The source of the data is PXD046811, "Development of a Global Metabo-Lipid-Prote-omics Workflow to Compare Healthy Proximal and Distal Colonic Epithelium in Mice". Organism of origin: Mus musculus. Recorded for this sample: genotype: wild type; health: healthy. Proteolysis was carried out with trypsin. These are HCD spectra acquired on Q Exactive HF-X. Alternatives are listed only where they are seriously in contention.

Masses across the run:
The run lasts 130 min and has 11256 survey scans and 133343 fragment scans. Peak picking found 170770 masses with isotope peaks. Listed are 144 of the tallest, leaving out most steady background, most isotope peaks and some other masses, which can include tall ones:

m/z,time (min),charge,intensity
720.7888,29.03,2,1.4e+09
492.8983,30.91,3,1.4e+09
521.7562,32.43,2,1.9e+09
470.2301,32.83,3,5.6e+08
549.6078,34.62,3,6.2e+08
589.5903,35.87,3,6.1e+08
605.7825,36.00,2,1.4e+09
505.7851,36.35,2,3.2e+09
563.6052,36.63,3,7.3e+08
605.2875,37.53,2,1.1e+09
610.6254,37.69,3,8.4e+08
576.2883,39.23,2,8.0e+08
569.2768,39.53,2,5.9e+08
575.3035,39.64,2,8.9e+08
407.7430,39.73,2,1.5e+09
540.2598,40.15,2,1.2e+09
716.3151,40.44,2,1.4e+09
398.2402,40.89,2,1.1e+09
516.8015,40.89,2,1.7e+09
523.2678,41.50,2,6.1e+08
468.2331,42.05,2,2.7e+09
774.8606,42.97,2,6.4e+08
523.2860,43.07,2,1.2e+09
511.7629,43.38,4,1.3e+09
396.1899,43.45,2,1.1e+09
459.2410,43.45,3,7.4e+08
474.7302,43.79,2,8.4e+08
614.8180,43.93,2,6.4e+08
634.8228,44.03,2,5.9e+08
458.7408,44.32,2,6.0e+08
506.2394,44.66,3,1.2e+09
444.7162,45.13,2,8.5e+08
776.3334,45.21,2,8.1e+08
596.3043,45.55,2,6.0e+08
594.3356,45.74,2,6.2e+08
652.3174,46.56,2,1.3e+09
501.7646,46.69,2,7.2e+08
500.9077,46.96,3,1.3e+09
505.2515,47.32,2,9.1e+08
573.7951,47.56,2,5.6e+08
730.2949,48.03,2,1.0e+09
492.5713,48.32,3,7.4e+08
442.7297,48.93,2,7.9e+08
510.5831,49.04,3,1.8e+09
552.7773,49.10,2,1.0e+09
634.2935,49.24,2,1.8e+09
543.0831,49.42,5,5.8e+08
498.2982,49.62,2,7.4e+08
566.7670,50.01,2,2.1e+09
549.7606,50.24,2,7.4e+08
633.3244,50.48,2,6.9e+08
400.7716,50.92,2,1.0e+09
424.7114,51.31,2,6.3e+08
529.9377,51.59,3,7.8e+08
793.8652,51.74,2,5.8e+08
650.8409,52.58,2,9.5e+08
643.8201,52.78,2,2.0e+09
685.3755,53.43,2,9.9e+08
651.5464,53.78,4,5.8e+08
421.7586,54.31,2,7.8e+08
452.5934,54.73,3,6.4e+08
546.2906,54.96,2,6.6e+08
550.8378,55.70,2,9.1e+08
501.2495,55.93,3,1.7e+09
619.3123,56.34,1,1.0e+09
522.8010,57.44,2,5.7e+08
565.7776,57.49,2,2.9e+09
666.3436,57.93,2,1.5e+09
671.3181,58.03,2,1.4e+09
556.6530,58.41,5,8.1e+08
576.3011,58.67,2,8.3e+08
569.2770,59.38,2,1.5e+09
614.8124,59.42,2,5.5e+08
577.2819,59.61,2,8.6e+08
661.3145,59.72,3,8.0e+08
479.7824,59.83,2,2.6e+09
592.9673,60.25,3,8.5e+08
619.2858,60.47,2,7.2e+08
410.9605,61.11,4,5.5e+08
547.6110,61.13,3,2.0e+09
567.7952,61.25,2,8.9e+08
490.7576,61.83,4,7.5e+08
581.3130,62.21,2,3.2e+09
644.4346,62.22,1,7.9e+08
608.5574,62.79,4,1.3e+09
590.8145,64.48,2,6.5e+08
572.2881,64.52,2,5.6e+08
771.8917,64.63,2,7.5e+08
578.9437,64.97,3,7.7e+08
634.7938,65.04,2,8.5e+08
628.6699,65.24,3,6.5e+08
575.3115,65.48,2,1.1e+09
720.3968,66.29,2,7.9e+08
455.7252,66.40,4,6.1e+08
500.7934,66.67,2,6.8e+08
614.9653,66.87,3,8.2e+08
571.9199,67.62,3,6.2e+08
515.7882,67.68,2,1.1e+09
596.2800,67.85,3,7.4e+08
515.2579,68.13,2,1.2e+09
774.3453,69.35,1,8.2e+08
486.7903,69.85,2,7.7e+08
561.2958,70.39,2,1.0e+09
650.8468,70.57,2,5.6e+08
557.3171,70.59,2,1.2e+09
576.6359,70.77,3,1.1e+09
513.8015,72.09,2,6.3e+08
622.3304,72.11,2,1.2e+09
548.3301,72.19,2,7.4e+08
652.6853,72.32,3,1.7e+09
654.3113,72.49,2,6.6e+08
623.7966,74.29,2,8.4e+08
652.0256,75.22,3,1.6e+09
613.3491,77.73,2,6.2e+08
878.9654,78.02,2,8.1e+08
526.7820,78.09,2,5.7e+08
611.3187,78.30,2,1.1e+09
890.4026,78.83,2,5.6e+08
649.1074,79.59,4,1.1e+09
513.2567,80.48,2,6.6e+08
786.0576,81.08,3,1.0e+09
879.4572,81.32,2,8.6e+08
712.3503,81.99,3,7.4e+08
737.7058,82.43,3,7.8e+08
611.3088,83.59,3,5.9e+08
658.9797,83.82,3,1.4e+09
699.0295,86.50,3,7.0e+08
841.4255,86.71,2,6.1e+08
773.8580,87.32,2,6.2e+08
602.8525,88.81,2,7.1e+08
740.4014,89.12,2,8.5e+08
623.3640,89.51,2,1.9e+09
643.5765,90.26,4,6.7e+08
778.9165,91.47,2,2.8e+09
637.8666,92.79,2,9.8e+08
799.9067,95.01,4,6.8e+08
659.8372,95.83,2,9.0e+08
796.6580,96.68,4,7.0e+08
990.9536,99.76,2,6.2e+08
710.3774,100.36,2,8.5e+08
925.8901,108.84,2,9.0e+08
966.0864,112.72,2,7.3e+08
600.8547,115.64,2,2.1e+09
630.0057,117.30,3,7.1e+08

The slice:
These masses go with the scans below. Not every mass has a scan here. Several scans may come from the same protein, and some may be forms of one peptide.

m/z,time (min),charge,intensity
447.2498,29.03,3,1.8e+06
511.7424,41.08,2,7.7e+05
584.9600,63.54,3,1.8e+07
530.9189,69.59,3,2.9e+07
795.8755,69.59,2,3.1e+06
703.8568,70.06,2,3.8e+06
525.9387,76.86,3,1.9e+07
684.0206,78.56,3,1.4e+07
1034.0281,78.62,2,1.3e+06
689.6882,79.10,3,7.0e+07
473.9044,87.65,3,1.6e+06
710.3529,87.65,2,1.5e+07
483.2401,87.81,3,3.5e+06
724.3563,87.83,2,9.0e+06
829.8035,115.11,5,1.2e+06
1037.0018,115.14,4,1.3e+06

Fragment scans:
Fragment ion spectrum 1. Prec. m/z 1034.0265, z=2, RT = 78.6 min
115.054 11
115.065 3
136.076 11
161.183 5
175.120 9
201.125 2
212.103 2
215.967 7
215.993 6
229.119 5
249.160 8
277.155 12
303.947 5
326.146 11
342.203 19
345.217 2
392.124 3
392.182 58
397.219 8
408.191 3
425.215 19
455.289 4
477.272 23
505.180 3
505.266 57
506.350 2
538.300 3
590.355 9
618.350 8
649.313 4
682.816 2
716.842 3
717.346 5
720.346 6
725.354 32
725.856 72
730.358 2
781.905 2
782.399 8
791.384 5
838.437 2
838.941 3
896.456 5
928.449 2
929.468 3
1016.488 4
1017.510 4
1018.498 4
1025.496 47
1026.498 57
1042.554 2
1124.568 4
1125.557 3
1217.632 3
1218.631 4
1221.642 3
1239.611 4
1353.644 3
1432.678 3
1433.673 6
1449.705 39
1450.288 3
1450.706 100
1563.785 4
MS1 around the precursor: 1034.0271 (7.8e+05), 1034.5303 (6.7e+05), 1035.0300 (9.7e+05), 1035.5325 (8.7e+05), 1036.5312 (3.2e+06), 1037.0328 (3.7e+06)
Best hit: YIDLIPNNVPHAATC(cam)NVR, almost certain, 99%
Peak annotations:
mz,ion
392.182,b3
1026.498,y9+i
505.266,b4
1025.496,y9
1449.705,y13
725.354,y13^2
477.272,a4
342.203,internal IDL
425.215,internal PNNV
277.155,b2
136.076,imm(Y)
326.146,internal PNN
175.120,y1
590.355,a5
618.350,b5
249.160,a2
720.346,y6
717.346,y13-17^2+i
229.119,internal ID
791.384,y7
649.313,y5
455.289,internal IDLI
1124.568,y10
716.842,y13-17^2
1432.678,y13-17
838.941,y15^2+i
928.449,y8
212.103,internal PN
838.437,y15^2
1042.554,b9
781.905,y14^2
201.125,internal ID-28

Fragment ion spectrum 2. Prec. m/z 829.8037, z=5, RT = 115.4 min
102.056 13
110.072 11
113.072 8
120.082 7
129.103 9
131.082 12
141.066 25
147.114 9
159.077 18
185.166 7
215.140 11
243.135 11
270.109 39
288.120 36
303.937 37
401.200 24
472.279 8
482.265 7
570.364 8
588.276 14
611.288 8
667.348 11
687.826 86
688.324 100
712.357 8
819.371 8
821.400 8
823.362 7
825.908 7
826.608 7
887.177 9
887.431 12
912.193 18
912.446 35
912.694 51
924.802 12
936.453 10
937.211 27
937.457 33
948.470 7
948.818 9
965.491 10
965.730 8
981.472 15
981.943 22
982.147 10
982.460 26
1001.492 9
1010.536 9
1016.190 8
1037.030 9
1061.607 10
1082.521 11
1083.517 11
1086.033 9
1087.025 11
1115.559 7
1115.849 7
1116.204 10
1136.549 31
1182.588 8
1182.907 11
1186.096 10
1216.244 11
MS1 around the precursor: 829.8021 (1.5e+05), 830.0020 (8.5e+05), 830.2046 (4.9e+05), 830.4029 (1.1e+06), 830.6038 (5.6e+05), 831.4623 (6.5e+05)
Best hit: GTELVTSLTSVLHDDKEFPNPEVFDPGHFLDENGNFK, highly likely, 90%
Peak annotations:
mz,ion
688.324,y12^2+i
687.826,y12^2
270.109,b3-18
288.120,b3
141.066,b2-18
401.200,b4
159.077,b2
981.472,y17^2
102.056,imm(E)
131.082,a2
1083.517,y9
110.072,imm(H)
936.453,y8
129.103,y1-18
147.114,y1
120.082,imm(F)
482.265,b5-18
823.362,y7

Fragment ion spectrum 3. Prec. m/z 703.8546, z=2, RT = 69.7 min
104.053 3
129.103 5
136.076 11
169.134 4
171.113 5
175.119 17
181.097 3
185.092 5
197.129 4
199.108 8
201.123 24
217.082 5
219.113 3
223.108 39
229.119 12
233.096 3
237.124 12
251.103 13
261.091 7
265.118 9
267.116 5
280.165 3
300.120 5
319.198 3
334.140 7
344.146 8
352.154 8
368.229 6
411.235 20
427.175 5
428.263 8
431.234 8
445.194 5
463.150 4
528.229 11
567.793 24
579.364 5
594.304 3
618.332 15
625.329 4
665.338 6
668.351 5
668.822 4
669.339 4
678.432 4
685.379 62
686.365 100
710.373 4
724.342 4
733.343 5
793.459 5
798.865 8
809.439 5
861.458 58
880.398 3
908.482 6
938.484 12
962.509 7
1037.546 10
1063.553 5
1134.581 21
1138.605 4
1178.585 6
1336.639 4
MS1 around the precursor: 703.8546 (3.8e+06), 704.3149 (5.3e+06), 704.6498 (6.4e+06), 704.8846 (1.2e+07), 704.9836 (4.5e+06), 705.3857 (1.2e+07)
Best hit: DIDTTPVANTFGR, highly likely, 90%
Peak annotations:
mz,ion
861.458,y8
201.123,a2
175.119,y1
229.119,b2
528.229,b5-18
344.146,b3
431.234,y8^2
962.509,y9
1178.585,y11
665.338,y6
1063.553,y10
445.194,b4
594.304,y5
Probably mixed in: SYTYMESDPEDDVYLKR (3+, m/z 704.32): b2 251.103, b3 352.154, y4 579.364, y5 678.432, y6 793.459, y7 908.482, y9 1134.581, y11 1336.639

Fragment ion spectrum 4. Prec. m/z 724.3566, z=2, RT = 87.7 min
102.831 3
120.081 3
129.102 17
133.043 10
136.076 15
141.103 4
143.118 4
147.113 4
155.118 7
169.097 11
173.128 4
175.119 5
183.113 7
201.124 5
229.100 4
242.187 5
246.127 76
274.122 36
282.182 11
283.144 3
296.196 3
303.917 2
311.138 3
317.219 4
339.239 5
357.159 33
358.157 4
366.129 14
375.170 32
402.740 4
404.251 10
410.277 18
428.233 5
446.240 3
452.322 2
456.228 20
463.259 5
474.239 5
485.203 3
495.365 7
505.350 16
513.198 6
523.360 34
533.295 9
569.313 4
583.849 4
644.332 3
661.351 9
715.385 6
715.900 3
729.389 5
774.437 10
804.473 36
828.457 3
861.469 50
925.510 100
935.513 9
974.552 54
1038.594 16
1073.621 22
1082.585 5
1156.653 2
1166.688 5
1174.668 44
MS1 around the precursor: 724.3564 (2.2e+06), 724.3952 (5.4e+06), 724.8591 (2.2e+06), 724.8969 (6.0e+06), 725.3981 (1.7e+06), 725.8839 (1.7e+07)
Best hit: SDYFMPFSIGKR, highly likely, 90%
Peak annotations:
mz,ion
804.473,y7
136.076,imm(Y)
366.129,b3
935.513,y8
513.198,b4
1082.585,y9
175.119,y1
402.740,y7^2
120.081,imm(F)
485.203,a4
Probably mixed in: C(cam)LTVLSLQESGLK (2+, m/z 724.40): y1 147.113, b2 274.122, y3 317.219, b3 375.170, y4 404.251, b4 474.239, y5 533.295, y6 661.351, y7 774.437, y8 861.469, y9 974.552, y10 1073.621, y11 1174.668

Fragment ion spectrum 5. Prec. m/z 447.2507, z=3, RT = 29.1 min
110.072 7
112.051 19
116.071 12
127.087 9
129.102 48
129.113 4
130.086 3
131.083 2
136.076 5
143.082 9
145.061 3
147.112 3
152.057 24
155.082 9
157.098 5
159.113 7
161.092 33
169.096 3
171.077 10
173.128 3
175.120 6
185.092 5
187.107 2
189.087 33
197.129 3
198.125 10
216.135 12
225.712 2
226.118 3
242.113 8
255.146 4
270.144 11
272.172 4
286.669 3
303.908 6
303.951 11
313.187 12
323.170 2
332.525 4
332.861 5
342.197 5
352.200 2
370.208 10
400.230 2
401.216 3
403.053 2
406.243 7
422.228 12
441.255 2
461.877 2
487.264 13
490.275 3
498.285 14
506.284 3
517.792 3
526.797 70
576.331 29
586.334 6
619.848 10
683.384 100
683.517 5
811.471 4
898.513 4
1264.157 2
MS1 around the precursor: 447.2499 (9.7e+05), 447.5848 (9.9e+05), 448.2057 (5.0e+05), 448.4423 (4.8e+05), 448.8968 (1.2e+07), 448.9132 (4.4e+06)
Best hit: TSVGPSKPVSQPR, almost certain, 99%
Peak annotations:
mz,ion
683.384,y6
526.797,y10^2
129.102,internal VG-28
189.087,b2
161.092,a2
576.331,y11^2
498.285,y9^2
487.264,y4
313.187,internal PSK
216.135,internal SK
270.144,b3-18
171.077,b2-18
370.208,internal GPSK
619.848,y12^2
198.125,internal QP-28
155.082,internal GP
127.087,internal GP-28
242.113,internal GPS
159.113,internal SV-28
406.243,y7^2
586.334,y5
175.120,y1
185.092,internal PS
157.098,internal VG
342.197,y6^2
272.172,y2
898.513,y8
811.471,y7
255.146,y2-17
129.113,imm(R)
517.792,y10-18^2
197.129,internal PV
169.096,internal SV-18
226.118,internal QP
187.107,internal SV
400.230,y3

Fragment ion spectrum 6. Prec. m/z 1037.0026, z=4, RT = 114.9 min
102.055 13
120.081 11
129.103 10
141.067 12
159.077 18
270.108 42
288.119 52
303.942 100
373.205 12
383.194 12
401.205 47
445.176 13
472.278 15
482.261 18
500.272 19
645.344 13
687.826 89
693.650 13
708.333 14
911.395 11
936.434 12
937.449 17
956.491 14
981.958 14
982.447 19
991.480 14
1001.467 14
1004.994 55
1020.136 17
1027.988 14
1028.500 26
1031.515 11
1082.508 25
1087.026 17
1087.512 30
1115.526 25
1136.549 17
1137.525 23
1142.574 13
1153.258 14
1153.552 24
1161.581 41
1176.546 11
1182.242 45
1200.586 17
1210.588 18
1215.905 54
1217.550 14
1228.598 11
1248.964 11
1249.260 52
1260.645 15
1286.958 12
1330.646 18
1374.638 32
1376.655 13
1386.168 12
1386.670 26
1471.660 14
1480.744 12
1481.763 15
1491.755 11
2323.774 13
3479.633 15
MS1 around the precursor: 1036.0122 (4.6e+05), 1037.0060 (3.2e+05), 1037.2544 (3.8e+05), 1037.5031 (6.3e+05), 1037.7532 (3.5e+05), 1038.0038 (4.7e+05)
The same neutral mass as scan 2, at another charge and at about the same time. Shared peaks include that scan's b2, b3, b4, y8 and y12^2.
Best hit: GTELVTSLTSVLHDDKEFPNPEVFDPGHFLDENGNFK, highly likely, 90%
Peak annotations:
mz,ion
687.826,y12^2
1215.905,y32^3
288.119,b3
401.205,b4
1182.242,y31^3
270.108,b3-18
1374.638,y12
1386.670,b25^2+i
1115.526,y29^3
500.272,b5
159.077,b2
482.261,b5-18
472.278,a5
708.333,y6
1471.660,y13-18
102.055,imm(E)
1386.168,b25^2
373.205,a4
383.194,b4-18
936.434,y8
141.067,b2-18
120.081,imm(F)
129.103,y1-18

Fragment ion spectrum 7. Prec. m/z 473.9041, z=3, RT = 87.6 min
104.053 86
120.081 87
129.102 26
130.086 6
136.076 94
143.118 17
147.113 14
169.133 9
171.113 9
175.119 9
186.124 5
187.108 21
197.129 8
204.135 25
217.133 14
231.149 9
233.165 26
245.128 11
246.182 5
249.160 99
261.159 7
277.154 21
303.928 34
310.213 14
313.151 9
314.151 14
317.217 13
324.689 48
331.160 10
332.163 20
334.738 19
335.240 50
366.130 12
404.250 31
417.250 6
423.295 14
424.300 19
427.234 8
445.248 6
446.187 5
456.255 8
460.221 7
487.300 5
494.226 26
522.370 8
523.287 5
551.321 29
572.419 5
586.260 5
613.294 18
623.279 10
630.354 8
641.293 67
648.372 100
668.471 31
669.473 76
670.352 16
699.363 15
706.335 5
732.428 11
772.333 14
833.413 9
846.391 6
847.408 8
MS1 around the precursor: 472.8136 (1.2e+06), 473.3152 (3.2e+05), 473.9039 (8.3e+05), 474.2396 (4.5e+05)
Best hit: KSDYFMPFSIGK, almost certain, 99%
Peak annotations:
mz,ion
648.372,y6
136.076,imm(Y)
120.081,imm(F)
104.053,imm(M)
641.293,b5
324.689,y6^2
404.250,y4
551.321,y5
129.102,y1-18
494.226,b4
204.135,y2
187.108,y2-17
332.163,internal PFS
613.294,a5
143.118,internal IG-28
217.133,internal PF-28
314.151,internal PFS-18
147.113,y1
772.333,b6
317.217,y3
366.130,internal SDY
245.128,internal PF
623.279,b5-18
331.160,b3
171.113,internal IG
313.151,b3-18
630.354,y6-18
445.248,internal PFSI
130.086,y1-17
186.124,y2-18

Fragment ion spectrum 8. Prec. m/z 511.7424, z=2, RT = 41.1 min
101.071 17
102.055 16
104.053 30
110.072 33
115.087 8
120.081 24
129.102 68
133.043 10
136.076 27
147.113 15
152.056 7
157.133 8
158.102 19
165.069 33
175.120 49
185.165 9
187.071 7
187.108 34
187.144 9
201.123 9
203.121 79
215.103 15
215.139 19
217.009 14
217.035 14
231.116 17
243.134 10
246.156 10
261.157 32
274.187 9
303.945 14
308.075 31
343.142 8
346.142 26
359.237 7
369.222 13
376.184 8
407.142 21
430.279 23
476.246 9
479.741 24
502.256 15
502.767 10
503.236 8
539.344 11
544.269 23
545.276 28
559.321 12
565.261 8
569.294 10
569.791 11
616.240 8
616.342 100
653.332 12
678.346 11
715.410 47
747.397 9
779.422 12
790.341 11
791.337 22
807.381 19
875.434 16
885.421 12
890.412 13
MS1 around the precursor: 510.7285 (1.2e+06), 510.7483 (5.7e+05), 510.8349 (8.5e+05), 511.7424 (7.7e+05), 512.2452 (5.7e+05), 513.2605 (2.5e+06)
Best hit: M(ox)C(cam)VGEALAR, almost certain, 99%
Peak annotations:
mz,ion
616.342,y6
175.120,y1
715.410,y7
308.075,b2
104.053,imm(M)
479.741,p-64^2
430.279,y4
407.142,b3
875.434,y8
102.055,imm(E)
559.321,y5
133.043,imm(C(cam))
246.156,y2
343.142,b3-64
359.237,y3

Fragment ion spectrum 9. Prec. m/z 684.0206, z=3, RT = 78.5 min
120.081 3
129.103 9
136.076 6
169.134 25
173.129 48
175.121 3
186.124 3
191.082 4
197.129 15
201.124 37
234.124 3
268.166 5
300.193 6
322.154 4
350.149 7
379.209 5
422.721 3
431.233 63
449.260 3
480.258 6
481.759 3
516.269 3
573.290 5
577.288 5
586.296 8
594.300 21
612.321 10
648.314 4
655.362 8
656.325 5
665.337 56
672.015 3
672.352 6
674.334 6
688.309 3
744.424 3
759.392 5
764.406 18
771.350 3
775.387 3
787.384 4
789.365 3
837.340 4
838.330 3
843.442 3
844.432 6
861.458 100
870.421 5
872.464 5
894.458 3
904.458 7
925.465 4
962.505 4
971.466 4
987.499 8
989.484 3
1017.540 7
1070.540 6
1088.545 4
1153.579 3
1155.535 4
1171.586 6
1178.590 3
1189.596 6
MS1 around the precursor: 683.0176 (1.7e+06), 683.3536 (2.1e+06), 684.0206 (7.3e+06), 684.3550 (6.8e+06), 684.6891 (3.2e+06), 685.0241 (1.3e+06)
Relative to scan 3, the neutral mass is about 643.35 Da heavier. The peaks in common include that scan's y1, y5, y6, y8, y8^2, y9 and y11. Shifted by that mass: scan 3's b2 to 872.464 (b8 here), b3 to 987.499 (b9 here), b4 to 1088.545 (b10 here).
Best hit: SLVDTKDIDTTPVANTFGR, almost certain, 99%
Peak annotations:
mz,ion
861.458,y8
431.233,y8^2
665.337,y6
173.129,a2
201.124,b2
169.134,internal PV-28
594.300,y5
764.406,y7
197.129,internal PV
586.296,b11-18^2
987.499,b9
300.193,b3
1070.540,b10-18
1189.596,b11
480.258,y4
844.432,y8-17
1171.586,b11-18
379.209,y3
872.464,b8
268.166,internal PVA
759.392,b7
925.465,y17^2
962.505,y9
1088.545,b10
648.314,y6-17
422.721,y8-17^2
175.121,y1
481.759,y9^2
120.081,imm(F)
843.442,y8-18
516.269,b5
1178.590,y11

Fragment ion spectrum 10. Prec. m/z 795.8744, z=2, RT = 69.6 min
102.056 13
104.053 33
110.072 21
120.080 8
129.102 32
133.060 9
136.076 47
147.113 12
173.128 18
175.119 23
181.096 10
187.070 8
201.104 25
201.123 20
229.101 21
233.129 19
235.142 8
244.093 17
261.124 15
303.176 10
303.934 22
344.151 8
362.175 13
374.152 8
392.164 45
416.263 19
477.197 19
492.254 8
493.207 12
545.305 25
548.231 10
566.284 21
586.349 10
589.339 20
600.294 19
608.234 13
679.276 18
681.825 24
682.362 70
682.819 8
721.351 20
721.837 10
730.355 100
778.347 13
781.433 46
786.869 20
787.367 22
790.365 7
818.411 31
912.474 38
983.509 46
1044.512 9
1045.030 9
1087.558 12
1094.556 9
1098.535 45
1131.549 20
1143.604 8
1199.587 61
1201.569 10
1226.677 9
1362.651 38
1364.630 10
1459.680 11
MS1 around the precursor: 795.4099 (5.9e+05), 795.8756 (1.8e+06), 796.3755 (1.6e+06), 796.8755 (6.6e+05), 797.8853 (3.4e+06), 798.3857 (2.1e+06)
Best hit: MPYTDAMVHEIQR, almost certain, 99%
Peak annotations:
mz,ion
730.355,y12^2
682.362,y5
1199.587,y10
136.076,imm(Y)
781.433,y6
983.509,y8
1098.535,y9
392.164,b3
1362.651,y11
912.474,y7
104.053,imm(M)
545.305,y4
201.104,a2
681.825,y11^2
175.119,y1
787.367,p-17^2
110.072,imm(H)
229.101,b2
721.351,y12-18^2
786.869,p-18^2
477.197,internal PYTD
233.129,internal PY-28
600.294,y10^2
416.263,y3
679.276,b6
261.124,internal PY
102.056,imm(E)
608.234,b5
493.207,b4
303.176,y2
721.837,y12-17^2
187.070,internal DA
374.152,b3-18
492.254,y8^2

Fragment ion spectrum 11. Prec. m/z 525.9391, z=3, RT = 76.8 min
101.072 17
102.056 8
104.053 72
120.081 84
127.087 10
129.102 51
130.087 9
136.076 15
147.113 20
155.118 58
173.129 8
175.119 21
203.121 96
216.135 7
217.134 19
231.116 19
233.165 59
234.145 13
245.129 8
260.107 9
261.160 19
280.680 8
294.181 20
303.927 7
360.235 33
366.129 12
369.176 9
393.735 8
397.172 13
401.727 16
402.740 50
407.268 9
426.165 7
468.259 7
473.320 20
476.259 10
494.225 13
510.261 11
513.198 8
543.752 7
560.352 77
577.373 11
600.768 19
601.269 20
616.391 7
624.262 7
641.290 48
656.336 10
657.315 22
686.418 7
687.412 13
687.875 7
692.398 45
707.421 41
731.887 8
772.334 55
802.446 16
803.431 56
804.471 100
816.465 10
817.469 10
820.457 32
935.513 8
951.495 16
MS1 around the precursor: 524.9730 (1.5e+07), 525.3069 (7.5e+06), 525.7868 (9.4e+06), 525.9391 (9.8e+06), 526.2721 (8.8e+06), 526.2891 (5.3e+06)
Against scan 4, the neutral mass is about 128.10 Da heavier. Recurring here: that scan's y1, y7, y7^2 and y8. Moved by the same mass: that scan's b3 to 494.225 (b4 here), b4 to 641.290 (b5 here).
Best hit: KSDYFMPFSIGKR, almost certain, 99%
Peak annotations:
mz,ion
804.471,y7
120.081,imm(F)
560.352,y5
104.053,imm(M)
772.334,b6
402.740,y7^2
641.290,b5
707.421,y6
360.235,y3
175.119,y1
473.320,y4
217.134,internal PF-28
136.076,imm(Y)
494.225,b4
366.129,internal SDY
245.129,internal PF
513.198,internal SDYF
280.680,y5^2
393.735,y7-18^2
935.513,y8
468.259,y8^2
216.135,b2
426.165,internal DYF
624.262,b5-17

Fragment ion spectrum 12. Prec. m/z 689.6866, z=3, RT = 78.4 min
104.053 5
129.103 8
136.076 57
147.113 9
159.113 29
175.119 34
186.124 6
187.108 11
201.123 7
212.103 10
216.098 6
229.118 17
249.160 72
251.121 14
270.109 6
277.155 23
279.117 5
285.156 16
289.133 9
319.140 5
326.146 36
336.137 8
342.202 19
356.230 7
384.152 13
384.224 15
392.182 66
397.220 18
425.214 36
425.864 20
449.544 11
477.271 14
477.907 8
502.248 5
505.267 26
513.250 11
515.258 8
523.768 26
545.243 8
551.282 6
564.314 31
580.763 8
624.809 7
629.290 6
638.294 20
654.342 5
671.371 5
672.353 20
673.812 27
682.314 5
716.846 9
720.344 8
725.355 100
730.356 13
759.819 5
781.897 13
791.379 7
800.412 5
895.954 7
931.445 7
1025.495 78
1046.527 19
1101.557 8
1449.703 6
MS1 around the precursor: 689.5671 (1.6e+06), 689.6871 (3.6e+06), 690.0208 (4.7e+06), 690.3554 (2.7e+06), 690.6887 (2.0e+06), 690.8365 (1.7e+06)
The same neutral mass as scan 1, at another charge and at about the same time. Shared peaks include scan 1's b4, y1, y6, y7, y9, y13, y13^2 and y14^2.
Best hit: YIDLIPNNVPHAATC(cam)NVR, highly likely, 90%
Peak annotations:
mz,ion
725.355,y13^2
1025.495,y9
249.160,a2
392.182,b3
136.076,imm(Y)
326.146,internal PNN
425.214,internal PNNV
175.119,y1
505.267,b4
277.155,b2
342.202,internal IDL
229.118,internal ID
477.271,a4
781.897,y14^2
513.250,y9^2
212.103,internal PN
716.846,y13-17^2
720.344,y6
791.379,y7
201.123,internal ID-28
895.954,y16^2
1449.703,y13
Probably mixed in: MFGLMNSHAMLK (2+, m/z 690.34): y1 147.113, b2 279.117, b3 336.137, y7 800.412, y8 931.445, y10 1101.557

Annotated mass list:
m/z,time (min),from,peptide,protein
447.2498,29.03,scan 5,TSVGPSKPVSQPR,Spin1
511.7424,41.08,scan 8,M(ox)C(cam)VGEALAR,Cyp2c55
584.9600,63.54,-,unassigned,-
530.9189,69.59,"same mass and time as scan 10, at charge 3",MPYTDAMVHEIQR,Cyp2c55
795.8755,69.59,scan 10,MPYTDAMVHEIQR,Cyp2c55
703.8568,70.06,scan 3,DIDTTPVANTFGR,Cyp2c55
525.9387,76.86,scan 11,KSDYFMPFSIGKR,Cyp2c55
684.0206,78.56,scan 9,SLVDTKDIDTTPVANTFGR,Cyp2c55
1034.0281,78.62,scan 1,YIDLIPNNVPHAATC(cam)NVR,Cyp2c55
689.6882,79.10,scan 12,YIDLIPNNVPHAATC(cam)NVR,Cyp2c55
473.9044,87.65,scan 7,KSDYFMPFSIGK,Cyp2c55
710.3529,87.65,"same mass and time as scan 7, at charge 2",KSDYFMPFSIGK,Cyp2c55
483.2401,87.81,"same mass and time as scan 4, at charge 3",SDYFMPFSIGKR,Cyp2c55
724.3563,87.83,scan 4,SDYFMPFSIGKR,Cyp2c55
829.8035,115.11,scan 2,GTELVTSLTSVLHDDKEFPNPEVFDPGHFLDENGNFK,Cyp2c55
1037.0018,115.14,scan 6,GTELVTSLTSVLHDDKEFPNPEVFDPGHFLDENGNFK,Cyp2c55

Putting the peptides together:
- Scans 1, 2, 3, 4, 6, 7, 8, 9, 10, 11 and 12: 9 peptides of Cytochrome P450 2C55 (Cyp2c55, Q9D816). These scans cover residues 345-375, 384-442 and 460-478 of its 490 residues.